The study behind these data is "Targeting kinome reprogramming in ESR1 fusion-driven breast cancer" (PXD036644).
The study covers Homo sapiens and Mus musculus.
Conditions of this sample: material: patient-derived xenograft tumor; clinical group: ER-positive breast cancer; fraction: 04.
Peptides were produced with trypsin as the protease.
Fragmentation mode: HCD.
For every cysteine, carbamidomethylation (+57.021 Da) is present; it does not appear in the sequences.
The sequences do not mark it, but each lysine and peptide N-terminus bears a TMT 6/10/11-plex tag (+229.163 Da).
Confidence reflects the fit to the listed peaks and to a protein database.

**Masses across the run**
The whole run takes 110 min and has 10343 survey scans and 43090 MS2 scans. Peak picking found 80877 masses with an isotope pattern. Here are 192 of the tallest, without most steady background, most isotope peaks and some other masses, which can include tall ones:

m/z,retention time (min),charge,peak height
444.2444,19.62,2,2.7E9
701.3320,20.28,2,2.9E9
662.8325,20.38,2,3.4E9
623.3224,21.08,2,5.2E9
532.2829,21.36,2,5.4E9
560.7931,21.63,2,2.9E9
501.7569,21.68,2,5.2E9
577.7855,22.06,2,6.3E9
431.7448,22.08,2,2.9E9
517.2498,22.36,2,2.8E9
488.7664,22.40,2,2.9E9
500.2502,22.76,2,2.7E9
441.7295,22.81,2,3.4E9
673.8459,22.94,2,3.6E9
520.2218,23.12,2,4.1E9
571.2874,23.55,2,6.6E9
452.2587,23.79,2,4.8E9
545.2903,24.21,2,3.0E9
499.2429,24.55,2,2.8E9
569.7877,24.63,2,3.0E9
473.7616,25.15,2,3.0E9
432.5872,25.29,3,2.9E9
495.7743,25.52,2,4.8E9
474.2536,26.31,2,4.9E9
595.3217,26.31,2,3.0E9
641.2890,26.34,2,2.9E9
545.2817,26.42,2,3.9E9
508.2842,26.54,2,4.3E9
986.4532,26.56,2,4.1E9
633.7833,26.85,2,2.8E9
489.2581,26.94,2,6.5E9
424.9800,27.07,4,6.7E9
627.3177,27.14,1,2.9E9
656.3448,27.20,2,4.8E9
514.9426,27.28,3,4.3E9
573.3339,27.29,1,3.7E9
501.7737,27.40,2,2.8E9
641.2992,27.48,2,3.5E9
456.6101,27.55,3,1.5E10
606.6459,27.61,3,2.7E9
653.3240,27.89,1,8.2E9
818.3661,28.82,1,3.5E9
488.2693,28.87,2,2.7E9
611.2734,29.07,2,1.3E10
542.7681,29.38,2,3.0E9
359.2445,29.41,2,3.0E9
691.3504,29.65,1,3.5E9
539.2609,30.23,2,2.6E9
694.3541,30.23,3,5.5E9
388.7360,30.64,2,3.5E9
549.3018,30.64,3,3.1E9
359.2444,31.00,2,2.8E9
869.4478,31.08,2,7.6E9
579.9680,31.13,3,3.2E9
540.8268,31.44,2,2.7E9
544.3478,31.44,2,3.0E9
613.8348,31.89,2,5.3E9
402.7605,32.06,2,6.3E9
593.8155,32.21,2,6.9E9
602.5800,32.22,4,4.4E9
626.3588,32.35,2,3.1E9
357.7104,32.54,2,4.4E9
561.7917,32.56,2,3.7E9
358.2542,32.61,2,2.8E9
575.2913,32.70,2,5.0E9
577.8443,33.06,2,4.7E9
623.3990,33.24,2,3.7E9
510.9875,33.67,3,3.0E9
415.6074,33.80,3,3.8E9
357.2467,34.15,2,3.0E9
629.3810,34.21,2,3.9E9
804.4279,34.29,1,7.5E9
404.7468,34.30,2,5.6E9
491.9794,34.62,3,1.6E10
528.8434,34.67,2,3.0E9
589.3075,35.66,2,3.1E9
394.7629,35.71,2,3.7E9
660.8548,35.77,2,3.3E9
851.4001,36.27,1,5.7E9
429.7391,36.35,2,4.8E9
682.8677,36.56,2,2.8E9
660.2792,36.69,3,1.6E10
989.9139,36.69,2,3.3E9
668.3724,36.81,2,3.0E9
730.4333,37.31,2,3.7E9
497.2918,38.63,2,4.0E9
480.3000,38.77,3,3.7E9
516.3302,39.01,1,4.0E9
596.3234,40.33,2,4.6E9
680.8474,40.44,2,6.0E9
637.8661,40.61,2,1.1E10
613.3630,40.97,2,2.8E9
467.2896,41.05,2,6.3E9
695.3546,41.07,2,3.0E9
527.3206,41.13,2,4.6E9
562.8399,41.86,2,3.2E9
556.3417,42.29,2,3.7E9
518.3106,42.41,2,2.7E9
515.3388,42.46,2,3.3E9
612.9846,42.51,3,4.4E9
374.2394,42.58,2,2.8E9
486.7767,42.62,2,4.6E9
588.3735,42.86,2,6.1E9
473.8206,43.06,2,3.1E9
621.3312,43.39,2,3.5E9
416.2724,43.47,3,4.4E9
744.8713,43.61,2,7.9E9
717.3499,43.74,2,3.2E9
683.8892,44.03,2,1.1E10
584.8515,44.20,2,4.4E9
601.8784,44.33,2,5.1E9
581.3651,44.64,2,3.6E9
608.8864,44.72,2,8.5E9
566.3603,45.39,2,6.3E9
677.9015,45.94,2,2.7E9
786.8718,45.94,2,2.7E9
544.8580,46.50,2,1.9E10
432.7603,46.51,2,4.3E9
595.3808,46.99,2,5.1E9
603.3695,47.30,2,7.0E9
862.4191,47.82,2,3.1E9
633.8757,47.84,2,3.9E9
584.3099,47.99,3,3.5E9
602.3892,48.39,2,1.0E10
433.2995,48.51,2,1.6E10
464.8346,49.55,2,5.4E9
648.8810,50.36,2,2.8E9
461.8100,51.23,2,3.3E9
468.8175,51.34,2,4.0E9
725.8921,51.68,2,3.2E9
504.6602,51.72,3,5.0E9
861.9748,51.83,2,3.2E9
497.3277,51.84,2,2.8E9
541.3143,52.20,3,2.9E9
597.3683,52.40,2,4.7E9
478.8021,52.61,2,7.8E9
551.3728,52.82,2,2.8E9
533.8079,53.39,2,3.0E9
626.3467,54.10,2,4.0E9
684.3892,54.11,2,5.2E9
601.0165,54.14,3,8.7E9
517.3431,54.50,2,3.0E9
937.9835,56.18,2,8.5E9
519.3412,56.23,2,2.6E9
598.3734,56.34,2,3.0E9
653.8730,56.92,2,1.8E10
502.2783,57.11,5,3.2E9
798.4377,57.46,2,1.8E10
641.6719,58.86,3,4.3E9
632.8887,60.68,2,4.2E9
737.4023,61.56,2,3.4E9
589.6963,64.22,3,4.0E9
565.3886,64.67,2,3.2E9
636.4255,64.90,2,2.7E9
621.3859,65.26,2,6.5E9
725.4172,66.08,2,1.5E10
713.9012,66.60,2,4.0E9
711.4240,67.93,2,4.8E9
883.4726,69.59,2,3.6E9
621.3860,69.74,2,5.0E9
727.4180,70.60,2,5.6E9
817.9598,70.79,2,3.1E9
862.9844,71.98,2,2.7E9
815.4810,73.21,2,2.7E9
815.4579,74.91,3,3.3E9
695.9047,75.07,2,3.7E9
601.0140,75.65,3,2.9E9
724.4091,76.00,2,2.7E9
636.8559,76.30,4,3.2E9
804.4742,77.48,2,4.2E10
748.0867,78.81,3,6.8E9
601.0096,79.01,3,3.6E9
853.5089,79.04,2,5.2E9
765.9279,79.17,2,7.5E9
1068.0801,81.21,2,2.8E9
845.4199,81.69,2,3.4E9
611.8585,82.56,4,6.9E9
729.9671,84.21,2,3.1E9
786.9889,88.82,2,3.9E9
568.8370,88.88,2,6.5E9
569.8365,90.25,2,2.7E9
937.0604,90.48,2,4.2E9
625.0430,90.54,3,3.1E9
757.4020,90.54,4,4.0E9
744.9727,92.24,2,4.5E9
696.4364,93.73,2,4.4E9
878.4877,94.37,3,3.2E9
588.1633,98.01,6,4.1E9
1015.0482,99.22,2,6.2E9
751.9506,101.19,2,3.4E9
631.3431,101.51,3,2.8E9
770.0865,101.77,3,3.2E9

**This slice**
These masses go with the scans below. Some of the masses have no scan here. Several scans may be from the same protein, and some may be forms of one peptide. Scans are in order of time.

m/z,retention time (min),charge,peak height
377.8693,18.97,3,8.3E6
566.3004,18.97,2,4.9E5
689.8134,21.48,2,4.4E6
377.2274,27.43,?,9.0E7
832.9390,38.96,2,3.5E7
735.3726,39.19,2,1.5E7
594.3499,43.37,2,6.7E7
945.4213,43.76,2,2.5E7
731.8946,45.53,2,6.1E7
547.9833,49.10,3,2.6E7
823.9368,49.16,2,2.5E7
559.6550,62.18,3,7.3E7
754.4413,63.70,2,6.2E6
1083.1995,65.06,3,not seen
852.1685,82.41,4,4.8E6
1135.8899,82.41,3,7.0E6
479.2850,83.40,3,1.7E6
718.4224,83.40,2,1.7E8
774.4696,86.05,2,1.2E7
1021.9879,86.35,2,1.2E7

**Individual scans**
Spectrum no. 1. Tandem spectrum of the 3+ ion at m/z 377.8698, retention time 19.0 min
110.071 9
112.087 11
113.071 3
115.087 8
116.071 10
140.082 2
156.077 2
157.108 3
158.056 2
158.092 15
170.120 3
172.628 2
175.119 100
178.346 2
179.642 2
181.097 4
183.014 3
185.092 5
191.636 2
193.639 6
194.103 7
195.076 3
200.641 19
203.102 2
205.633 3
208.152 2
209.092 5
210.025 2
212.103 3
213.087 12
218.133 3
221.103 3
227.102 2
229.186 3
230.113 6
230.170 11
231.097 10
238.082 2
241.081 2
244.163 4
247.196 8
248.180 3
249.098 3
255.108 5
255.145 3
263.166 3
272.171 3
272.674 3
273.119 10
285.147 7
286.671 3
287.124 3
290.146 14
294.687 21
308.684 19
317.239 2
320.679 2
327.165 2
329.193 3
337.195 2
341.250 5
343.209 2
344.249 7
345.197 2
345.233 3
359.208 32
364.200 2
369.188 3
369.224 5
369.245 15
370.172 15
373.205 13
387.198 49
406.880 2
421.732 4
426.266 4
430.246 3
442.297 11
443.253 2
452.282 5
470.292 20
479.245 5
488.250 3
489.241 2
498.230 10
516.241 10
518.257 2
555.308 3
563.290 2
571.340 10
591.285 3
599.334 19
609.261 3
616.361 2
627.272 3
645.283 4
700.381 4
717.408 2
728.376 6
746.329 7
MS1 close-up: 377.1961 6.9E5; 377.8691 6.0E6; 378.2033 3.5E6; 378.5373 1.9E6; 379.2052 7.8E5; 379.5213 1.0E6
Assigned peaks:
| m/z | ion |
|---|---|
| 175.119 | y1 |
| 290.146 | y2 |
| 387.198 | y3 |
| 194.103 | y3^2 |
| 516.241 | y4 |
| 645.283 | y5 |
| 746.329 | y6 |
| 193.639 | b1^2 |
| 244.163 | b2^2 |
| 616.361 | b3 |
| 308.684 | b3^2 |
| 373.205 | b4^2 |
| 421.732 | b5^2 |
| 479.245 | b6^2 |
| 157.108 | y1-H2O |
| 158.092 | y1-NH3 |
| 273.119 | y2-NH3 |
| 369.188 | y3-H2O |
| 370.172 | y3-NH3 |
| 498.230 | y4-H2O |
| 627.272 | y5-H2O |
| 470.292 | b2-NH3 |
| 599.334 | b3-NH3 |
| 728.376 | b4-NH3 |
| 364.200 | b4-H2O^2 |
| 185.092 | internal-PD-CO |
| 203.102 | internal-TE-CO |
| 209.092 | internal-EP-H2O |
| 213.087 | internal-PD |
| 227.102 | internal-EP |
| 231.097 | internal-TE |
| 112.087 | Imm-R-NH3 |
| 230.170 | tag ion |
Candidates, best first:
1. RTEEPDR | 99%
Protein: Luc7-like protein 3 (LUC7L3, O95232, Homo sapiens)

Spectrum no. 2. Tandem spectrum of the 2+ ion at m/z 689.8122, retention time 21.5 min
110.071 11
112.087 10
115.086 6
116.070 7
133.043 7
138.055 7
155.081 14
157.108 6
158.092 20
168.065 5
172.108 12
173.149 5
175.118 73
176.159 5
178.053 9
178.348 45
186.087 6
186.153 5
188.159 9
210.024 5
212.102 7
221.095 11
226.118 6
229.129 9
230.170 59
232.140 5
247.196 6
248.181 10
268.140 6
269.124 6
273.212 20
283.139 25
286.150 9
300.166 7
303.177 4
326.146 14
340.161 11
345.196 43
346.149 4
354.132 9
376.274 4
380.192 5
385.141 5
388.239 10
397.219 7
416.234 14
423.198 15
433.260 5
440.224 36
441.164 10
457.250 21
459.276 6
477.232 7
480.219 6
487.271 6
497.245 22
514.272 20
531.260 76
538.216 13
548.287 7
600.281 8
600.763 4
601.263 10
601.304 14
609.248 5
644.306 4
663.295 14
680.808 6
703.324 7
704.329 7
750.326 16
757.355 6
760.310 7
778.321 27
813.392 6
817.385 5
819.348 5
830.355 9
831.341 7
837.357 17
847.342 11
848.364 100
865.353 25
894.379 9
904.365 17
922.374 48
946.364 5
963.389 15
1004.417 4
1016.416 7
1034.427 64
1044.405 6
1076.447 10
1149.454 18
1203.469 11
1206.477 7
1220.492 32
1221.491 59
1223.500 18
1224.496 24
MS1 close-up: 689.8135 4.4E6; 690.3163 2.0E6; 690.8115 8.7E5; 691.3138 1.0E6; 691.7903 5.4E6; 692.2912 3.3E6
Assigned peaks:
| m/z | ion |
|---|---|
| 175.118 | y1 |
| 303.177 | y2 |
| 457.250 | y4 |
| 514.272 | y5 |
| 601.304 | y6 |
| 848.364 | y8 |
| 963.389 | y9 |
| 1034.427 | y10 |
| 345.196 | b1 |
| 416.234 | b2 |
| 531.260 | b3 |
| 778.321 | b5 |
| 865.353 | b6 |
| 922.374 | b7 |
| 1076.447 | b9 |
| 157.108 | y1-H2O |
| 158.092 | y1-NH3 |
| 286.150 | y2-NH3 |
| 440.224 | y4-NH3 |
| 497.245 | y5-NH3 |
| 830.355 | y8-H2O |
| 831.341 | y8-NH3 |
| 946.364 | y9-NH3 |
| 1016.416 | y10-H2O |
| 760.310 | b5-H2O |
| 847.342 | b6-H2O |
| 904.365 | b7-H2O |
| 388.239 | a2 |
| 750.326 | a5 |
| 837.357 | a6 |
| 894.379 | a7 |
| 680.808 | p-H2O^2 |
| 155.081 | internal-GP |
| 186.087 | internal-GQ |
| 212.102 | internal-GPG |
| 283.139 | internal-PGQ |
| 340.161 | internal-GPGQ |
| 112.087 | Imm-R-NH3 |
| 133.043 | Imm-C(cam) |
| 230.170 | tag ion |
Candidates, best first:
1. N[+0.9840]ADCSSGPGQR | 99%
Protein: Cancer-related nucleoside-triphosphatase (NTPCR, Q9BSD7, Homo sapiens)

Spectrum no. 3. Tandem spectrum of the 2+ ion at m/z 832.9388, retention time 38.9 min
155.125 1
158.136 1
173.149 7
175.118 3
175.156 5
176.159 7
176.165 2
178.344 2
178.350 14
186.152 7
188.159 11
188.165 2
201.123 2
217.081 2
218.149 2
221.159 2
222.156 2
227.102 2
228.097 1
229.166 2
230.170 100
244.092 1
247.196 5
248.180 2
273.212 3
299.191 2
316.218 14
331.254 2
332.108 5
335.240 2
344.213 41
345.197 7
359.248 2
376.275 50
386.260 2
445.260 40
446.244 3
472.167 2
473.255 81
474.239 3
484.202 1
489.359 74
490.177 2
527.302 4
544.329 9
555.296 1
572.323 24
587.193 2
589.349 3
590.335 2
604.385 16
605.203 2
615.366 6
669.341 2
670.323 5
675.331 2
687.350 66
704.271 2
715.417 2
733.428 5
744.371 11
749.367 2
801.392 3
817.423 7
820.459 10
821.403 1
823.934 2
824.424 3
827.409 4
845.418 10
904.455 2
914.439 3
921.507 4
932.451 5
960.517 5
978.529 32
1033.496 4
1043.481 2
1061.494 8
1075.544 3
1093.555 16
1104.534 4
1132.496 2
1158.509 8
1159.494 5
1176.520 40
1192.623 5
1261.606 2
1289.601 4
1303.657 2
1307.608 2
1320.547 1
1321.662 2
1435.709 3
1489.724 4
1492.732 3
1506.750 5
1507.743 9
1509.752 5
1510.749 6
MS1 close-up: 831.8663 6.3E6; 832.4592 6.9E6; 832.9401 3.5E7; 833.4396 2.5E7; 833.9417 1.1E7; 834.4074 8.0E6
Assigned peaks:
| m/z | ion |
|---|---|
| 376.275 | y1 |
| 489.359 | y2 |
| 604.385 | y3 |
| 733.428 | y4 |
| 820.459 | y5 |
| 921.507 | y6 |
| 978.529 | y7 |
| 1093.555 | y8 |
| 1192.623 | y9 |
| 1321.662 | y10 |
| 344.213 | b1 |
| 473.255 | b2 |
| 572.323 | b3 |
| 687.350 | b4 |
| 744.371 | b5 |
| 845.418 | b6 |
| 932.451 | b7 |
| 1061.494 | b8 |
| 1176.520 | b9 |
| 1289.601 | b10 |
| 359.248 | y1-NH3 |
| 715.417 | y4-H2O |
| 960.517 | y7-H2O |
| 1075.544 | y8-H2O |
| 1303.657 | y10-H2O |
| 555.296 | b3-NH3 |
| 669.341 | b4-H2O |
| 670.323 | b4-NH3 |
| 827.409 | b6-H2O |
| 914.439 | b7-H2O |
| 1043.481 | b8-H2O |
| 1158.509 | b9-H2O |
| 1159.494 | b9-NH3 |
| 316.218 | a1 |
| 445.260 | a2 |
| 544.329 | a3 |
| 817.423 | a6 |
| 904.455 | a7 |
| 1033.496 | a8 |
| 1261.606 | a10 |
| 823.934 | p-H2O^2 |
| 824.424 | p-NH3^2 |
| 217.081 | internal-SE |
| 332.108 | internal-SED |
| 230.170 | tag ion |
Candidates, best first:
1. NEVN[+0.9840]GTSEDIK | 99%
Protein: Luc7-like protein 3 (LUC7L3, O95232, Homo sapiens)

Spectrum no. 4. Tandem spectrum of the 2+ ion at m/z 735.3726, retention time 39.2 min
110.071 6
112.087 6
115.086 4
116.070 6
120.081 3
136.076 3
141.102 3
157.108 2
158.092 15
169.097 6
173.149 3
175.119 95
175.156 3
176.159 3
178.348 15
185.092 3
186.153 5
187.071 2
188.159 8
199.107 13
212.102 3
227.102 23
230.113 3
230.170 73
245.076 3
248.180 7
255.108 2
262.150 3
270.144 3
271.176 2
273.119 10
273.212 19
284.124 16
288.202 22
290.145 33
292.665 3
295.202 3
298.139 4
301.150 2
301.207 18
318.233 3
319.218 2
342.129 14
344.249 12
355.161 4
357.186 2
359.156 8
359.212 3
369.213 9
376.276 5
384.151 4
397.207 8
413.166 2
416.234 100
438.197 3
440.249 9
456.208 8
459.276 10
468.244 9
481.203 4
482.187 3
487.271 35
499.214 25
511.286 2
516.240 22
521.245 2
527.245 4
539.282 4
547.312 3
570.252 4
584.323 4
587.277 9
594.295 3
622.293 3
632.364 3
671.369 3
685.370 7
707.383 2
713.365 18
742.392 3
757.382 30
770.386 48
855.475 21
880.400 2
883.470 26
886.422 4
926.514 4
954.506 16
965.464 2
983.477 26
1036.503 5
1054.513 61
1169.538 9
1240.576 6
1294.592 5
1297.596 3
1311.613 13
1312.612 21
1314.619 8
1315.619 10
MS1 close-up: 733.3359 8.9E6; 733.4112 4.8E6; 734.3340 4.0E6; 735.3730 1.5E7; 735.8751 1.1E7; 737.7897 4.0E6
Assigned peaks:
| m/z | ion |
|---|---|
| 175.119 | y1 |
| 290.145 | y2 |
| 516.240 | y4 |
| 587.277 | y5 |
| 757.382 | y7 |
| 886.422 | y8 |
| 983.477 | y9 |
| 1054.513 | y10 |
| 1169.538 | y11 |
| 301.207 | b1 |
| 416.234 | b2 |
| 487.271 | b3 |
| 584.323 | b4 |
| 713.365 | b5 |
| 770.386 | b6 |
| 883.470 | b7 |
| 954.506 | b8 |
| 157.108 | y1-H2O |
| 158.092 | y1-NH3 |
| 273.119 | y2-NH3 |
| 499.214 | y4-NH3 |
| 570.252 | y5-NH3 |
| 965.464 | y9-H2O |
| 1036.503 | y10-H2O |
| 273.212 | a1 |
| 459.276 | a3 |
| 685.370 | a5 |
| 742.392 | a6 |
| 855.475 | a7 |
| 926.514 | a8 |
| 141.102 | internal-AP-CO |
| 169.097 | internal-AP |
| 187.071 | internal-DA |
| 199.107 | internal-PE-CO |
| 227.102 | internal-PE |
| 245.076 | internal-ED |
| 284.124 | internal-DAP |
| 298.139 | internal-APE |
| 342.129 | internal-PED |
| 355.161 | internal-APEG |
| 397.207 | internal-PEGL |
| 413.166 | internal-DAPE |
| 468.244 | internal-PEGLA |
| 112.087 | Imm-R-NH3 |
| 230.170 | tag ion |
Candidates, best first:
1. ADAPEGLAPEDR | 99%
Protein: Msx2-interacting protein (SPEN, Q96T58, Homo sapiens)

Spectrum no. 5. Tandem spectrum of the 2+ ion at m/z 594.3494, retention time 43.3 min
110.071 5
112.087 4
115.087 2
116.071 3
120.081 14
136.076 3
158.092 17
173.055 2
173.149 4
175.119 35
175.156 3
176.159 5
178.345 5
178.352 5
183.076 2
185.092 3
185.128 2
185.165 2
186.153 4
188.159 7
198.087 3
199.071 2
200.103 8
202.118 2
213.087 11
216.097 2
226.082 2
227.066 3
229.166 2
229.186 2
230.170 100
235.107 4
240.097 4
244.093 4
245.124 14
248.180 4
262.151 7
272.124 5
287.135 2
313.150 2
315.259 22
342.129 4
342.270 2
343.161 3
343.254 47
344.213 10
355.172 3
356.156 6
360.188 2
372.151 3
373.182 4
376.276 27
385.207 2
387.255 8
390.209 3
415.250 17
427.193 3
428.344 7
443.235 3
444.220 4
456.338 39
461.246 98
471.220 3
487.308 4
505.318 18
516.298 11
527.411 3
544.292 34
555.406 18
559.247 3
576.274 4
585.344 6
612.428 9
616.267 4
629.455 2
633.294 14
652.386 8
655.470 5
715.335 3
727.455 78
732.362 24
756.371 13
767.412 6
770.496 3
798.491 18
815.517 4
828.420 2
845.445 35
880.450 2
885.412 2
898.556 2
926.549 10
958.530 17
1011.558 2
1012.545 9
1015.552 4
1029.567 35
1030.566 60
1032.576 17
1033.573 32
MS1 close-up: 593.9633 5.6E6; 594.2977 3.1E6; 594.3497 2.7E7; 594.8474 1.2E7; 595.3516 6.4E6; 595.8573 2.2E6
Assigned peaks:
| m/z | ion |
|---|---|
| 175.119 | y1 |
| 262.151 | y2 |
| 390.209 | y3 |
| 461.246 | y4 |
| 576.274 | y5 |
| 633.294 | y6 |
| 732.362 | y7 |
| 845.445 | y8 |
| 343.254 | b1 |
| 456.338 | b2 |
| 555.406 | b3 |
| 612.428 | b4 |
| 727.455 | b5 |
| 798.491 | b6 |
| 926.549 | b7 |
| 158.092 | y1-NH3 |
| 245.124 | y2-NH3 |
| 373.182 | y3-NH3 |
| 443.235 | y4-H2O |
| 444.220 | y4-NH3 |
| 559.247 | y5-NH3 |
| 616.267 | y6-NH3 |
| 715.335 | y7-NH3 |
| 828.420 | y8-NH3 |
| 315.259 | a1 |
| 428.344 | a2 |
| 527.411 | a3 |
| 770.496 | a6 |
| 898.556 | a7 |
| 585.344 | p-H2O^2 |
| 173.055 | internal-GD |
| 198.087 | internal-QS-H2O |
| 200.103 | internal-AQ |
| 216.097 | internal-QS |
| 244.093 | internal-GDA |
| 272.124 | internal-VGD |
| 287.135 | internal-AQS |
| 343.161 | internal-VGDA |
| 372.151 | internal-GDAQ |
| 385.207 | internal-IVGD |
| 112.087 | Imm-R-NH3 |
| 230.170 | tag ion |
Candidates, best first:
1. LIVGDAQSR | 99%
Protein: Luc7-like protein 3 (LUC7L3, O95232, Homo sapiens)

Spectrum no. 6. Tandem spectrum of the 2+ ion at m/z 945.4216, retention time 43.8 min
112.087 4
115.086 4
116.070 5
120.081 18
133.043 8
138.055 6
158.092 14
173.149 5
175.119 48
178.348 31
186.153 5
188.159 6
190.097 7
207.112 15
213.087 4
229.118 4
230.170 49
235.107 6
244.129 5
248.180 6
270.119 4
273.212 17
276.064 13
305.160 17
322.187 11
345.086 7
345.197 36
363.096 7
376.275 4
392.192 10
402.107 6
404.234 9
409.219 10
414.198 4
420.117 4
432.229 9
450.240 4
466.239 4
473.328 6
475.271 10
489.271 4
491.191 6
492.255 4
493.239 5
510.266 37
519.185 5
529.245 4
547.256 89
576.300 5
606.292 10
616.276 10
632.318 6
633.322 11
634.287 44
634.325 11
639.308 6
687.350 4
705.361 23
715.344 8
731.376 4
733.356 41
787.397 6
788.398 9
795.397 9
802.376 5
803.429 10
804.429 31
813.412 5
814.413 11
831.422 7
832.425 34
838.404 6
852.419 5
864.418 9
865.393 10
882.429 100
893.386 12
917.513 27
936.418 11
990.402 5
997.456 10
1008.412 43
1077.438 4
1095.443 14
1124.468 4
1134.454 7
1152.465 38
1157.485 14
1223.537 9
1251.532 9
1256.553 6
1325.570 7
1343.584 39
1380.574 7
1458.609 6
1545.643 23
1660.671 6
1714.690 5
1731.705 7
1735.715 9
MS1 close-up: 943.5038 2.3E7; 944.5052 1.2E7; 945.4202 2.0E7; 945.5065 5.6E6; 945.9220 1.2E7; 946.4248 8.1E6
Assigned peaks:
| m/z | ion |
|---|---|
| 175.119 | y1 |
| 322.187 | y2 |
| 409.219 | y3 |
| 510.266 | y4 |
| 639.308 | y5 |
| 795.397 | y7 |
| 882.429 | y8 |
| 997.456 | y9 |
| 1157.485 | y10 |
| 1256.553 | y11 |
| 1343.584 | y12 |
| 1458.609 | y13 |
| 1545.643 | y14 |
| 345.197 | b1 |
| 432.229 | b2 |
| 547.256 | b3 |
| 634.287 | b4 |
| 733.356 | b5 |
| 893.386 | b6 |
| 1008.412 | b7 |
| 1095.443 | b8 |
| 1152.465 | b9 |
| 1251.532 | b10 |
| 1380.574 | b11 |
| 158.092 | y1-NH3 |
| 305.160 | y2-NH3 |
| 392.192 | y3-NH3 |
| 492.255 | y4-H2O |
| 493.239 | y4-NH3 |
| 864.418 | y8-H2O |
| 1325.570 | y12-H2O |
| 529.245 | b3-H2O |
| 616.276 | b4-H2O |
| 715.344 | b5-H2O |
| 990.402 | b7-H2O |
| 1077.438 | b8-H2O |
| 1134.454 | b9-H2O |
| 404.234 | a2 |
| 606.292 | a4 |
| 705.361 | a5 |
| 865.393 | a6 |
| 1124.468 | a9 |
| 1223.537 | a10 |
| 936.418 | p-H2O^2 |
| 207.112 | internal-SF-CO |
| 229.118 | internal-VE |
| 235.107 | internal-SF |
| 244.129 | internal-SGV |
| 276.064 | internal-CD |
| 345.086 | internal-CDS-H2O |
| 363.096 | internal-CDS |
| 420.117 | internal-CDSG |
| 112.087 | Imm-R-NH3 |
| 120.081 | Imm-F |
| 133.043 | Imm-C(cam) |
| 230.170 | tag ion |
Candidates, best first:
1. DSDSVCDSGVETSFR | 99%
Protein: Nuclear factor NF-kappa-B p105 subunit (NFKB1, P19838, Homo sapiens)

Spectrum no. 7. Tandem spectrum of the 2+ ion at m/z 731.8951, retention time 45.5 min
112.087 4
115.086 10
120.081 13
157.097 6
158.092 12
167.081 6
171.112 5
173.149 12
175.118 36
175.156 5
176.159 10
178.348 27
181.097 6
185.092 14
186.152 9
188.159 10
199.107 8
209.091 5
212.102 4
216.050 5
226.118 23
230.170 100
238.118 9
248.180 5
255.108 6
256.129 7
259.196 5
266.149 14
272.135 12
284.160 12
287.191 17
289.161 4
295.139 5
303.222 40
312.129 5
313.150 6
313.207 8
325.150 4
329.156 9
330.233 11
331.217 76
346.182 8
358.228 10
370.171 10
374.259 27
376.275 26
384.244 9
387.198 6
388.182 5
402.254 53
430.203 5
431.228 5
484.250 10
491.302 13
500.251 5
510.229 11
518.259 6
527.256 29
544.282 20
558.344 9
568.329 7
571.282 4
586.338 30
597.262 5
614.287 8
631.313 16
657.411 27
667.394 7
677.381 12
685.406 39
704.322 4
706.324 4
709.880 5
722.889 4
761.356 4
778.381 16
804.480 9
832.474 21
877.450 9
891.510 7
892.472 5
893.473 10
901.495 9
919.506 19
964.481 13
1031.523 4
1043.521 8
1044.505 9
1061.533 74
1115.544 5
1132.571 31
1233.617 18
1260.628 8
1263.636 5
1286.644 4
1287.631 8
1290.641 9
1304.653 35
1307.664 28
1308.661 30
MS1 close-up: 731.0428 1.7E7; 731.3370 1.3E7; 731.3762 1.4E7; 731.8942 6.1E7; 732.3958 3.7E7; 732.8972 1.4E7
Assigned peaks:
| m/z | ion |
|---|---|
| 175.118 | y1 |
| 289.161 | y2 |
| 346.182 | y3 |
| 544.282 | y5 |
| 631.313 | y6 |
| 778.381 | y7 |
| 877.450 | y8 |
| 964.481 | y9 |
| 1061.533 | y10 |
| 1132.571 | y11 |
| 331.217 | b1 |
| 402.254 | b2 |
| 586.338 | b4 |
| 685.406 | b5 |
| 832.474 | b6 |
| 919.506 | b7 |
| 158.092 | y1-NH3 |
| 272.135 | y2-NH3 |
| 329.156 | y3-NH3 |
| 430.203 | y4-NH3 |
| 527.256 | y5-NH3 |
| 614.287 | y6-NH3 |
| 761.356 | y7-NH3 |
| 1043.521 | y10-H2O |
| 1044.505 | y10-NH3 |
| 1115.544 | y11-NH3 |
| 384.244 | b2-H2O |
| 568.329 | b4-H2O |
| 667.394 | b5-H2O |
| 901.495 | b7-H2O |
| 303.222 | a1 |
| 374.259 | a2 |
| 558.344 | a4 |
| 657.411 | a5 |
| 804.480 | a6 |
| 891.510 | a7 |
| 722.889 | p-H2O^2 |
| 157.097 | internal-PS-CO |
| 167.081 | internal-PS-H2O |
| 171.112 | internal-PT-CO |
| 181.097 | internal-PT-H2O |
| 185.092 | internal-PS |
| 199.107 | internal-PT |
| 238.118 | internal-APS-H2O |
| 256.129 | internal-APS |
| 266.149 | internal-PSV-H2O |
| 284.160 | internal-PSV |
| 370.171 | internal-PTGN |
| 431.228 | internal-PSVF |
| 518.259 | internal-PSVFS |
| 112.087 | Imm-R-NH3 |
| 120.081 | Imm-F |
| 230.170 | tag ion |
Candidates, best first:
1. TAPSVFSPTGNR | 99%
Protein: Negative elongation factor A (NELFA, Q9H3P2, Homo sapiens)

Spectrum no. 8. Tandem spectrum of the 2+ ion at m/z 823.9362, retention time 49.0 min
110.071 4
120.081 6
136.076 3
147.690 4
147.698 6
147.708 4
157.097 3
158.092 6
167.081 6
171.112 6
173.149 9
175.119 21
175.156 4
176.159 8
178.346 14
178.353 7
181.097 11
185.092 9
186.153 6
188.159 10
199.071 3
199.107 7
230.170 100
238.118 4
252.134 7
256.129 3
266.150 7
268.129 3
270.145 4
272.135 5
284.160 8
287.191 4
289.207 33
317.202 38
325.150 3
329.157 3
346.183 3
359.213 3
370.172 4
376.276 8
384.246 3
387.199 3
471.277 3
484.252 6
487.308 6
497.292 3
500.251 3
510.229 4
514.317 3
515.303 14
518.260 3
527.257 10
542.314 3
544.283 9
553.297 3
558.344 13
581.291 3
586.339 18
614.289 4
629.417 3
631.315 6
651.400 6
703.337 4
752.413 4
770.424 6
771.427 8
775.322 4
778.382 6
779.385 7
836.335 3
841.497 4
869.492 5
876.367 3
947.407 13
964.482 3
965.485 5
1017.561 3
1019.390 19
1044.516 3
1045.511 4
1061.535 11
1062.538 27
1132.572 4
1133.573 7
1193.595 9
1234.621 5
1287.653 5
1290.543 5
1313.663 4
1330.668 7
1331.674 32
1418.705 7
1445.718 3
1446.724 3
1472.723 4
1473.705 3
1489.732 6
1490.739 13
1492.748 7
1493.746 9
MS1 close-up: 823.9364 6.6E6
Compared with scan 7, the neutral mass is about 184.08 Da heavier. The peaks in common include that scan's y1, y3, y5, y6, y7, y9, y10 and y11. Moved by the same mass: scan 7's b1 to 515.303 (b3 here), b2 to 586.339 (b4 here), b4 to 770.424 (b6 here), b5 to 869.492 (b7 here).
Assigned peaks:
| m/z | ion |
|---|---|
| 175.119 | y1 |
| 346.183 | y3 |
| 544.283 | y5 |
| 631.315 | y6 |
| 778.382 | y7 |
| 964.482 | y9 |
| 1061.535 | y10 |
| 1132.572 | y11 |
| 1330.668 | y13 |
| 317.202 | b1 |
| 515.303 | b3 |
| 586.339 | b4 |
| 770.424 | b6 |
| 869.492 | b7 |
| 158.092 | y1-NH3 |
| 272.135 | y2-NH3 |
| 329.157 | y3-NH3 |
| 527.257 | y5-NH3 |
| 614.289 | y6-NH3 |
| 1044.516 | y10-NH3 |
| 497.292 | b3-H2O |
| 752.413 | b6-H2O |
| 289.207 | a1 |
| 487.308 | a3 |
| 558.344 | a4 |
| 841.497 | a7 |
| 238.118 | internal-APS-H2O |
| 252.134 | internal-PTA-H2O |
| 256.129 | internal-APS |
| 266.150 | internal-PSV-H2O |
| 270.145 | internal-PTA |
| 284.160 | internal-PSV |
| 370.172 | internal-PTGN |
| 518.260 | internal-PSVFS |
| 553.297 | internal-PTAPSV |
| 120.081 | Imm-F |
| 230.170 | tag ion |
Candidates, best first:
1. SPTAPSVFSPTGNR | 99%
Protein: Negative elongation factor A (NELFA, Q9H3P2, Homo sapiens)

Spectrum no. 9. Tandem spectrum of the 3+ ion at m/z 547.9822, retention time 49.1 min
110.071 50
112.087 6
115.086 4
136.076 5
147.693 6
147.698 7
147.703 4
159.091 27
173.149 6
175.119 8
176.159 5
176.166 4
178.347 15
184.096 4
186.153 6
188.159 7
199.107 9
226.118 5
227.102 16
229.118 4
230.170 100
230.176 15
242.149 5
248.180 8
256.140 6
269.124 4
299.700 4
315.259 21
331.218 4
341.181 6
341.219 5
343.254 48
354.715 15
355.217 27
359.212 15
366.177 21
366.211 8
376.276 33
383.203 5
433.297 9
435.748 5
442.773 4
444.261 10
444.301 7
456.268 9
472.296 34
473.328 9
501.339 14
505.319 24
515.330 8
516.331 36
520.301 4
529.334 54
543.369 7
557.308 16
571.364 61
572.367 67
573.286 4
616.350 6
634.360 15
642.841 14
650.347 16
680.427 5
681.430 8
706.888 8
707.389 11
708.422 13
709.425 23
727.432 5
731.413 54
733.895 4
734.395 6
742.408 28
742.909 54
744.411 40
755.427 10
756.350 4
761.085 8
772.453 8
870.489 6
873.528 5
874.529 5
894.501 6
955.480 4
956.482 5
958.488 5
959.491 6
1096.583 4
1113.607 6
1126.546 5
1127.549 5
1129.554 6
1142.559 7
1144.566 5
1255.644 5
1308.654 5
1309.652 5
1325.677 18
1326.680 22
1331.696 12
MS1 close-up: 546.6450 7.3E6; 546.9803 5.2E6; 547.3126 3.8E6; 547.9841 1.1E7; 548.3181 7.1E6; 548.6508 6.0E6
Assigned peaks:
| m/z | ion |
|---|---|
| 376.276 | y1 |
| 505.319 | y2 |
| 634.360 | y3 |
| 731.413 | y4 |
| 366.211 | y4^2 |
| 444.261 | y5^2 |
| 1113.607 | y7 |
| 557.308 | y7^2 |
| 650.347 | y8^2 |
| 343.254 | b1 |
| 529.334 | b2 |
| 755.427 | b4 |
| 456.268 | b5^2 |
| 616.350 | y3-H2O |
| 870.489 | y5-NH3 |
| 435.748 | y5-NH3^2 |
| 1096.583 | y7-NH3 |
| 894.501 | b5-NH3 |
| 315.259 | a1 |
| 501.339 | a2 |
| 727.432 | a4 |
| 383.203 | internal-PER |
| 112.087 | Imm-R-NH3 |
| 159.091 | Imm-W |
| 230.170 | tag ion |
Candidates, best first:
1. LWPERPEEK | 99%
Protein: Adipocyte enhancer-binding protein 1 (Aebp1, Q640N1, Mus musculus)

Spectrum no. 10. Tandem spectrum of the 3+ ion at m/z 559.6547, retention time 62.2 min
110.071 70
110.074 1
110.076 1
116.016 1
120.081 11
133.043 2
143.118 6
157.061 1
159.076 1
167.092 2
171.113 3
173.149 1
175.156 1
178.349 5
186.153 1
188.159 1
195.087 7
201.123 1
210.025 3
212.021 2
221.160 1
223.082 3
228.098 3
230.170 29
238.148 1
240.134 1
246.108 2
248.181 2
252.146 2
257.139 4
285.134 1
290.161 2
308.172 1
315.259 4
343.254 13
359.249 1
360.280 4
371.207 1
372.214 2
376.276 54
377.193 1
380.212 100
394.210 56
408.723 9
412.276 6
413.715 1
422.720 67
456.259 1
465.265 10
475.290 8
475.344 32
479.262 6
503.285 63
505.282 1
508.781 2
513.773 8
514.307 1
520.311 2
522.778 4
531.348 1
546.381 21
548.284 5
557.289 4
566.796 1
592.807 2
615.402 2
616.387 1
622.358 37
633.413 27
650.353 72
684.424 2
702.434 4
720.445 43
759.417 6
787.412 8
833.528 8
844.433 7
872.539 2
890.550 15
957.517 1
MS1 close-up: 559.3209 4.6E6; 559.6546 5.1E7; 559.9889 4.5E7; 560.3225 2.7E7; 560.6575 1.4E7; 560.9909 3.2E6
Assigned peaks:
| m/z | ion |
|---|---|
| 376.276 | y1 |
| 475.344 | y2 |
| 546.381 | y3 |
| 633.413 | y4 |
| 720.445 | y5 |
| 833.528 | y6 |
| 890.550 | y7 |
| 514.307 | y8^2 |
| 343.254 | b1 |
| 503.285 | b2 |
| 650.353 | b3 |
| 787.412 | b4 |
| 394.210 | b4^2 |
| 844.433 | b5 |
| 422.720 | b5^2 |
| 957.517 | b6 |
| 479.262 | b6^2 |
| 522.778 | b7^2 |
| 359.249 | y1-NH3 |
| 615.402 | y4-H2O |
| 616.387 | y4-NH3 |
| 702.434 | y5-H2O |
| 872.539 | y7-H2O |
| 413.715 | b5-H2O^2 |
| 513.773 | b7-H2O^2 |
| 557.289 | b8-H2O^2 |
| 592.807 | b9-H2O^2 |
| 315.259 | a1 |
| 475.290 | a2 |
| 622.358 | a3 |
| 759.417 | a4 |
| 143.118 | internal-GL-CO |
| 159.076 | internal-SA |
| 167.092 | internal-HG-CO |
| 171.113 | internal-GL |
| 195.087 | internal-HG |
| 201.123 | internal-LS |
| 228.098 | internal-SSA-H2O |
| 246.108 | internal-SSA |
| 257.139 | internal-FH-CO |
| 285.134 | internal-FH |
| 308.172 | internal-HGL |
| 110.071 | Imm-H |
| 120.081 | Imm-F |
| 133.043 | Imm-C(cam) |
| 230.170 | tag ion |
Candidates, best first:
1. LCFHGLSSAVK | 99%
Protein: Negative elongation factor A (NELFA, Q9H3P2, Homo sapiens)

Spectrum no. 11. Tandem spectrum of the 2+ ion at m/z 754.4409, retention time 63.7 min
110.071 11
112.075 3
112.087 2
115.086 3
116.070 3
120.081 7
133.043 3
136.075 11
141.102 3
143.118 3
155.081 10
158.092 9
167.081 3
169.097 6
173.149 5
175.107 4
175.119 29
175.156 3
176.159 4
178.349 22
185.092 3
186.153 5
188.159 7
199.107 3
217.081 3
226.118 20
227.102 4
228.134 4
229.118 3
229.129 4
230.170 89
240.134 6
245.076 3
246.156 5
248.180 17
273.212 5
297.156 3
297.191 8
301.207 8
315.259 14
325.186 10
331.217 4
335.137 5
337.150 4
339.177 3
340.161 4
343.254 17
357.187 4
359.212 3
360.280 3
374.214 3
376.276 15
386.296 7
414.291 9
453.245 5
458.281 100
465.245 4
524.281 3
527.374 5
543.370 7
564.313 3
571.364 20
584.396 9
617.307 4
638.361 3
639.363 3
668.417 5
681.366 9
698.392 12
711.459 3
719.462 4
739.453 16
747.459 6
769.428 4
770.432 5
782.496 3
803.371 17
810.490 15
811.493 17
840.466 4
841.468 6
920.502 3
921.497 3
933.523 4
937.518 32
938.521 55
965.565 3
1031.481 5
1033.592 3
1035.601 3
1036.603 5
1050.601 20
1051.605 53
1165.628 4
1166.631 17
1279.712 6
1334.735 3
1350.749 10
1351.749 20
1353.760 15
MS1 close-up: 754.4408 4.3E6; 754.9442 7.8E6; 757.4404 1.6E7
Assigned peaks:
| m/z | ion |
|---|---|
| 175.119 | y1 |
| 246.156 | y2 |
| 374.214 | y3 |
| 698.392 | y7 |
| 769.428 | y8 |
| 840.466 | y9 |
| 937.518 | y10 |
| 1050.601 | y11 |
| 1165.628 | y12 |
| 343.254 | b1 |
| 458.281 | b2 |
| 571.364 | b3 |
| 668.417 | b4 |
| 739.453 | b5 |
| 810.490 | b6 |
| 1035.601 | b9 |
| 158.092 | y1-NH3 |
| 229.129 | y2-NH3 |
| 357.187 | y3-NH3 |
| 681.366 | y7-NH3 |
| 315.259 | a1 |
| 543.370 | a3 |
| 711.459 | a5 |
| 782.496 | a6 |
| 226.118 | internal-APG |
| 228.134 | internal-GAV |
| 240.134 | internal-PAA |
| 297.156 | internal-AAPG |
| 325.186 | internal-PGAV |
| 453.245 | internal-PGAVQ |
| 465.245 | internal-PAAPGA |
| 524.281 | internal-PGAVQA |
| 112.087 | Imm-R-NH3 |
| 230.170 | tag ion |
Candidates, best first:
1. LDLPAAPGAVQAR | 99%
Protein: PHD and RING finger domain-containing protein 1 (PHRF1, Q9P1Y6, Homo sapiens)

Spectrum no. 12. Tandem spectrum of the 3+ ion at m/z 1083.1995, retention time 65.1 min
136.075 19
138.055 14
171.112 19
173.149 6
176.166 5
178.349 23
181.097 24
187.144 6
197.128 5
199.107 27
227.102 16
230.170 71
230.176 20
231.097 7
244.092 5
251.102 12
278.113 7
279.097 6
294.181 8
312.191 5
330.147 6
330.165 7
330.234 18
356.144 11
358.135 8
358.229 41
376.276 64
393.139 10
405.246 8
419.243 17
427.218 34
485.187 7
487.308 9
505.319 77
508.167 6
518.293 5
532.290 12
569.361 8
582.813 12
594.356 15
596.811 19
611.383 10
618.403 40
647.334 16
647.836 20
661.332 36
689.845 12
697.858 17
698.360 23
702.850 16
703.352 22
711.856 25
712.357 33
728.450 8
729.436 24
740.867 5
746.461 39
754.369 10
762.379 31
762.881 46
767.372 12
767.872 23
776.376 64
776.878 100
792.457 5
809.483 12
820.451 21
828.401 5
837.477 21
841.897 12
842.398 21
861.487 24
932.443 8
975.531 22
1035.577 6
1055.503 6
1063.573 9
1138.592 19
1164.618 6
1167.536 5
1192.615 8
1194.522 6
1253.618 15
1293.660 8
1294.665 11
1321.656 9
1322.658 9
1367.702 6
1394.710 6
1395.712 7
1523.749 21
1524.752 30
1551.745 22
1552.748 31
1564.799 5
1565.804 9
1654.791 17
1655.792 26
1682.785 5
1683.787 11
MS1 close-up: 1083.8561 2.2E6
Assigned peaks:
| m/z | ion |
|---|---|
| 376.276 | y1 |
| 505.319 | y2 |
| 618.403 | y3 |
| 746.461 | y4 |
| 861.487 | y5 |
| 975.531 | y6 |
| 1138.592 | y7 |
| 1253.618 | y8 |
| 1564.799 | y11 |
| 358.229 | b1 |
| 611.383 | b3 |
| 837.477 | b5 |
| 419.243 | b5^2 |
| 1063.573 | b7 |
| 532.290 | b7^2 |
| 1192.615 | b8 |
| 596.811 | b8^2 |
| 1321.656 | b9 |
| 661.332 | b9^2 |
| 711.856 | b10^2 |
| 1551.745 | b11 |
| 776.376 | b11^2 |
| 1682.785 | b12 |
| 841.897 | b12^2 |
| 487.308 | y2-H2O |
| 728.450 | y4-H2O |
| 729.436 | y4-NH3 |
| 594.356 | b3-NH3 |
| 820.451 | b5-NH3 |
| 702.850 | b10-H2O^2 |
| 767.372 | b11-H2O^2 |
| 932.443 | b14-NH3^2 |
| 330.234 | a1 |
| 809.483 | a5 |
| 1035.577 | a7 |
| 1164.618 | a8 |
| 1293.660 | a9 |
| 1523.749 | a11 |
| 1654.791 | a12 |
| 171.112 | internal-PT-CO |
| 181.097 | internal-PT-H2O |
| 199.107 | internal-PT |
| 227.102 | internal-PE |
| 231.097 | internal-ET |
| 244.092 | internal-DQ |
| 251.102 | internal-DY-CO |
| 278.113 | internal-YN |
| 279.097 | internal-DY |
| 294.181 | internal-PTL-H2O |
| 312.191 | internal-PTL |
| 330.147 | internal-MPT |
| 330.165 | internal-TLD |
| 356.144 | internal-EPE |
| 358.135 | internal-NDQ |
| 393.139 | internal-DYN |
| 427.218 | internal-PTLD |
| 485.187 | internal-EPEE |
| 508.167 | internal-DYND |
| 136.075 | Imm-Y |
| 230.170 | tag ion |
| 703.352 | b10-H2O^2 iso1 |
| 712.357 | b10^2 iso1 |
| 767.872 | b11-H2O^2 iso1 |
| 776.878 | b11^2 iso1 |
| 842.398 | b12^2 iso1 |
| 1294.665 | a9 iso1 |
| 1322.658 | b9 iso1 |
| 1524.752 | a11 iso1 |
| 1552.748 | b11 iso1 |
| 1565.804 | y11 iso1 |
| 1655.792 | a12 iso1 |
| 1683.787 | b12 iso1 |
Candidates, best first:
1. QPRPEPEEETEMPTLDYNDQIEK as its M+1 isotope | 99%
Protein: Adipocyte enhancer-binding protein 1 (Aebp1, Q640N1, Mus musculus)

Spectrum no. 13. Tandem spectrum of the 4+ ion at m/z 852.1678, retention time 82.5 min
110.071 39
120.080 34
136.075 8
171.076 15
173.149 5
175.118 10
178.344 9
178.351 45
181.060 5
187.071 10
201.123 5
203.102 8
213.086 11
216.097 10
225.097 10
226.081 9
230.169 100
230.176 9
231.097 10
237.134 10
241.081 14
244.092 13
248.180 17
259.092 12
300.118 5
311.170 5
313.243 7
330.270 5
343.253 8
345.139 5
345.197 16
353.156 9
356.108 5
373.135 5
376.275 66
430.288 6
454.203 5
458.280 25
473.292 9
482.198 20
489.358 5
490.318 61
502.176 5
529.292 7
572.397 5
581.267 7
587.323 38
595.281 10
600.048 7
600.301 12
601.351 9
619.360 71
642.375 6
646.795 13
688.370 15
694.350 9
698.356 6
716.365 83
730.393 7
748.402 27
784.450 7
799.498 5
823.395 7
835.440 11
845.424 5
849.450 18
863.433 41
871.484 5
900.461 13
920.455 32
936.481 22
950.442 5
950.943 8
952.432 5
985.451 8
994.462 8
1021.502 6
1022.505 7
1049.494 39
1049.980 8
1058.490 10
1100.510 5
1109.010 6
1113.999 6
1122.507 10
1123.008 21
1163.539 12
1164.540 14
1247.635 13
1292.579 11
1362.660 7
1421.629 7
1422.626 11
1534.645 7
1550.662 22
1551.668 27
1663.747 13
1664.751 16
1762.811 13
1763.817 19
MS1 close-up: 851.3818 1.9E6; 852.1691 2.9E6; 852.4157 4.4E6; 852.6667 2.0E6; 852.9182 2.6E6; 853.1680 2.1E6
Assigned peaks:
| m/z | ion |
|---|---|
| 376.275 | y1 |
| 490.318 | y2 |
| 619.360 | y3 |
| 748.402 | y4 |
| 849.450 | y5 |
| 936.481 | y6 |
| 345.197 | b1 |
| 458.280 | b2 |
| 587.323 | b3 |
| 716.365 | b4 |
| 863.433 | b5 |
| 920.455 | b6 |
| 1049.494 | b7 |
| 1163.539 | b8 |
| 1292.579 | b9 |
| 1421.629 | b10 |
| 1550.662 | b11 |
| 1663.747 | b12 |
| 1762.811 | b13 |
| 950.442 | b14^2 |
| 1122.507 | b17^2 |
| 473.292 | y2-NH3 |
| 601.351 | y3-H2O |
| 730.393 | y4-H2O |
| 698.356 | b4-H2O |
| 845.424 | b5-H2O |
| 985.451 | b15-NH3^2 |
| 1113.999 | b17-NH3^2 |
| 430.288 | a2 |
| 688.370 | a4 |
| 835.440 | a5 |
| 1021.502 | a7 |
| 187.071 | internal-GE |
| 201.123 | internal-LS |
| 203.102 | internal-TE-CO |
| 213.086 | internal-TE-H2O |
| 216.097 | internal-SQ |
| 225.097 | internal-HS |
| 226.081 | internal-EN-H2O |
| 231.097 | internal-TE |
| 237.134 | internal-VH |
| 241.081 | internal-EE-H2O |
| 244.092 | internal-EN |
| 259.092 | internal-EE |
| 345.139 | internal-SQE |
| 353.156 | internal-HSQ |
| 373.135 | internal-ENE |
| 482.198 | internal-HSQE |
| 502.176 | internal-ENEE |
| 110.071 | Imm-H |
| 120.080 | Imm-F |
| 230.169 | tag ion |
| 950.943 | b14^2 iso1 |
| 1022.505 | a7 iso1 |
| 1123.008 | b17^2 iso1 |
| 1164.540 | b8 iso1 |
| 1422.626 | b10 iso1 |
| 1551.668 | b11 iso1 |
| 1664.751 | b12 iso1 |
| 1763.817 | b13 iso1 |
Candidates, best first:
1. DLEEFGENEEEIVHSQELLSTEENK | 99%
Protein: SAFB-like transcription modulator (Sltm, Q8CH25, Mus musculus)

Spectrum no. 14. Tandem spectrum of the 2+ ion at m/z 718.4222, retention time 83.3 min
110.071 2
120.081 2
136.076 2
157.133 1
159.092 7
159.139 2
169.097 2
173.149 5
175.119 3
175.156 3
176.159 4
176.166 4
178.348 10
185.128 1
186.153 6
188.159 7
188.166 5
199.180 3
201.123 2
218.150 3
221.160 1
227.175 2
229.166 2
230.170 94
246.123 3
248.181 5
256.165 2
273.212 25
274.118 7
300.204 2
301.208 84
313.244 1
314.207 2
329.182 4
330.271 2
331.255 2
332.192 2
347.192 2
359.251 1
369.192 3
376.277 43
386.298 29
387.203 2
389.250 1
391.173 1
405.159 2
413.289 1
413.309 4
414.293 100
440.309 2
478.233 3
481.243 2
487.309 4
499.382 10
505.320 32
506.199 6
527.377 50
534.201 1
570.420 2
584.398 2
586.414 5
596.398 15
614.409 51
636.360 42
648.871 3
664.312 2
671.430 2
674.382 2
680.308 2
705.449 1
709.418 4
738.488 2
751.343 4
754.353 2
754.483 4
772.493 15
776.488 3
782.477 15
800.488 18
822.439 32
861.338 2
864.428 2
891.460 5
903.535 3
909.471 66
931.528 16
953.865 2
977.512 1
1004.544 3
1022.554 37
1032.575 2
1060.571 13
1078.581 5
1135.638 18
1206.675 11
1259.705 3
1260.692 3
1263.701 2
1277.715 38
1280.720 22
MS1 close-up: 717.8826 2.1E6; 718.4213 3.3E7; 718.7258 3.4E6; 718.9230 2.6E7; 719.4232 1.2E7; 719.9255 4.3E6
Assigned peaks:
| m/z | ion |
|---|---|
| 376.277 | y1 |
| 505.320 | y2 |
| 636.360 | y3 |
| 822.439 | y4 |
| 909.471 | y5 |
| 1022.554 | y6 |
| 1135.638 | y7 |
| 301.208 | b1 |
| 414.293 | b2 |
| 527.377 | b3 |
| 614.409 | b4 |
| 800.488 | b5 |
| 931.528 | b6 |
| 1060.571 | b7 |
| 359.251 | y1-NH3 |
| 487.309 | y2-H2O |
| 891.460 | y5-H2O |
| 1004.544 | y6-H2O |
| 596.398 | b4-H2O |
| 782.477 | b5-H2O |
| 273.212 | a1 |
| 386.298 | a2 |
| 499.382 | a3 |
| 586.414 | a4 |
| 772.493 | a5 |
| 903.535 | a6 |
| 1032.575 | a7 |
| 709.418 | p-H2O^2 |
| 199.180 | internal-II-CO |
| 201.123 | internal-IS |
| 227.175 | internal-II |
| 246.123 | internal-SW-CO |
| 274.118 | internal-SW |
| 314.207 | internal-IIS |
| 369.192 | internal-ISW-H2O |
| 387.203 | internal-ISW |
| 405.159 | internal-SWM |
| 534.201 | internal-SWME |
| 159.092 | Imm-W |
| 230.170 | tag ion |
Candidates, best first:
1. AIISWMEK | 99%
Protein: Adipocyte enhancer-binding protein 1 (Aebp1, Q640N1, Mus musculus)

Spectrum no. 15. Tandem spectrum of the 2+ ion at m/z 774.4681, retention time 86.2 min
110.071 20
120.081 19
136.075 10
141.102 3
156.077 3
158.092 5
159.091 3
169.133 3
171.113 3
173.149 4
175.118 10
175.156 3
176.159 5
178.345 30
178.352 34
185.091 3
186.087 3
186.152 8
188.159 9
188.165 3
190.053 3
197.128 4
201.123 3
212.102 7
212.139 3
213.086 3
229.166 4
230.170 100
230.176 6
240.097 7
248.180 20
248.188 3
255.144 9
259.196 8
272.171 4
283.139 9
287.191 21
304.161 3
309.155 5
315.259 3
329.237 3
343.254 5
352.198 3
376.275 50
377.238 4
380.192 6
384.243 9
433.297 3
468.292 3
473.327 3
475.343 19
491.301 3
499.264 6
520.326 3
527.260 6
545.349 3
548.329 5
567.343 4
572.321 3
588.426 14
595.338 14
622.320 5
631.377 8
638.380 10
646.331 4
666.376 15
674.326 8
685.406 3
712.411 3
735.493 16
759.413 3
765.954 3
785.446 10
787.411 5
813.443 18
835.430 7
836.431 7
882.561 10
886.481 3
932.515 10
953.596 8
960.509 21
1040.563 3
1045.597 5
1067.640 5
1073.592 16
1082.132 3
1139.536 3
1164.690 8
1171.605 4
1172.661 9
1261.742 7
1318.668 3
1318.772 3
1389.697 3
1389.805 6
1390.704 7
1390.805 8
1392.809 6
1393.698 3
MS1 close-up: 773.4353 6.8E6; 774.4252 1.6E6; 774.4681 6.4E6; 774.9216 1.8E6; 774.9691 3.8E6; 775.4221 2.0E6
Assigned peaks:
| m/z | ion |
|---|---|
| 376.275 | y1 |
| 475.343 | y2 |
| 588.426 | y3 |
| 735.493 | y4 |
| 882.561 | y5 |
| 953.596 | y6 |
| 1067.640 | y7 |
| 1164.690 | y8 |
| 1261.742 | y9 |
| 631.377 | y9^2 |
| 287.191 | b1 |
| 384.243 | b2 |
| 595.338 | b4 |
| 666.376 | b5 |
| 813.443 | b6 |
| 960.509 | b7 |
| 1073.592 | b8 |
| 1172.661 | b9 |
| 259.196 | a1 |
| 567.343 | a4 |
| 638.380 | a5 |
| 785.446 | a6 |
| 932.515 | a7 |
| 1045.597 | a8 |
| 765.954 | p-NH3^2 |
| 283.139 | internal-PNA |
| 309.155 | internal-PPN |
| 380.192 | internal-PPNA |
| 527.260 | internal-PPNAF |
| 674.326 | internal-PPNAFF |
| 120.081 | Imm-F |
| 230.170 | tag ion |
Candidates, best first:
1. GPPNAFFLVK | 99%
Protein: Transcriptional enhancer factor TEF-5 (TEAD3, Q99594, Homo sapiens)

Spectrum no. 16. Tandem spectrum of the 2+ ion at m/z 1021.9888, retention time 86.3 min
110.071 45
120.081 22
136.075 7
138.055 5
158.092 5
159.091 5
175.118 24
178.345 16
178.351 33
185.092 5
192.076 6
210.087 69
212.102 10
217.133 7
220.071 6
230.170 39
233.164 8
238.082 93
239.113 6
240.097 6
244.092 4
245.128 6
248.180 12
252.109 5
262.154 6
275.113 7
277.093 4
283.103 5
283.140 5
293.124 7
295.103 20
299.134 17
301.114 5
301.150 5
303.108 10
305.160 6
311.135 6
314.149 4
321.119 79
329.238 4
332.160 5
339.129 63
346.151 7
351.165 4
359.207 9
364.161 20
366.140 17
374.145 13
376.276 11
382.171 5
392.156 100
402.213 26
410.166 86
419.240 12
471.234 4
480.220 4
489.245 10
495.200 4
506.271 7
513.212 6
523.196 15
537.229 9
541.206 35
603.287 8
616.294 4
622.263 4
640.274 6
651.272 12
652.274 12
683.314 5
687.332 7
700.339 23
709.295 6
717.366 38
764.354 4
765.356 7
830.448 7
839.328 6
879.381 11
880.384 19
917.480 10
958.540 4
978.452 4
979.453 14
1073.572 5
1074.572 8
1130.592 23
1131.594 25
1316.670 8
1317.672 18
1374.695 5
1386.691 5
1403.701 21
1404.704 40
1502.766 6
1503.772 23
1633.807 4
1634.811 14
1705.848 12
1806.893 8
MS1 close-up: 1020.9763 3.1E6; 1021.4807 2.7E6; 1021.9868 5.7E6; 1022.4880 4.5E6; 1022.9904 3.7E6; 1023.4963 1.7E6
Assigned peaks: no assignments
Candidates, best first: unidentified

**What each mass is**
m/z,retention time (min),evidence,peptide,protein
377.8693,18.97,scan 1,RTEEPDR,LUC7L3
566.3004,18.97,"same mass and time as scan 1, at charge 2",RTEEPDR,LUC7L3
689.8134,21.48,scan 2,N[+0.9840]ADCSSGPGQR,NTPCR
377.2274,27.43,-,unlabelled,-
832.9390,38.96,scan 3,NEVN[+0.9840]GTSEDIK,LUC7L3
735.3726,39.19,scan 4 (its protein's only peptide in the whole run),ADAPEGLAPEDR,SPEN (rests on one peptide)
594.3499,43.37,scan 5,LIVGDAQSR,LUC7L3
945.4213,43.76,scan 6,DSDSVCDSGVETSFR,NFKB1
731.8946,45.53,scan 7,TAPSVFSPTGNR,NELFA
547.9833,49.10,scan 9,LWPERPEEK,Aebp1
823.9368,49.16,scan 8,SPTAPSVFSPTGNR,NELFA
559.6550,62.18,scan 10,LCFHGLSSAVK,NELFA
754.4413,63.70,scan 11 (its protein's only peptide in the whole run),LDLPAAPGAVQAR,PHRF1 (rests on one peptide)
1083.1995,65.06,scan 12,QPRPEPEEETEMPTLDYNDQIEK as its M+1 isotope,Aebp1
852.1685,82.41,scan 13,DLEEFGENEEEIVHSQELLSTEENK,Sltm
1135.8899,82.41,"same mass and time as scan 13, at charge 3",DLEEFGENEEEIVHSQELLSTEENK,Sltm
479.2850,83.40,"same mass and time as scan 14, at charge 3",AIISWMEK,Aebp1
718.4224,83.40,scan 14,AIISWMEK,Aebp1
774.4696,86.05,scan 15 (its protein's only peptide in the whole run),GPPNAFFLVK,TEAD3 (rests on one peptide)
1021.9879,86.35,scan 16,unlabelled,-

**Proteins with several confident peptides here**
- Scans 1, 3 and 5: 3 peptides of Luc7-like protein 3 (LUC7L3, O95232, Homo sapiens). These scans cover residues 199-207, 237-243 and 414-424 of its 432 residues.
- Scans 7, 8 and 10: 3 peptides of Negative elongation factor A (NELFA, Q9H3P2, Homo sapiens). These scans cover residues 43-53 and 225-238 of its 528 residues.
- Scans 9, 12 and 14: 3 peptides of Adipocyte enhancer-binding protein 1 (Aebp1, Q640N1, Mus musculus). These scans cover residues 216-238, 262-270 and 737-744 of its 1128 residues.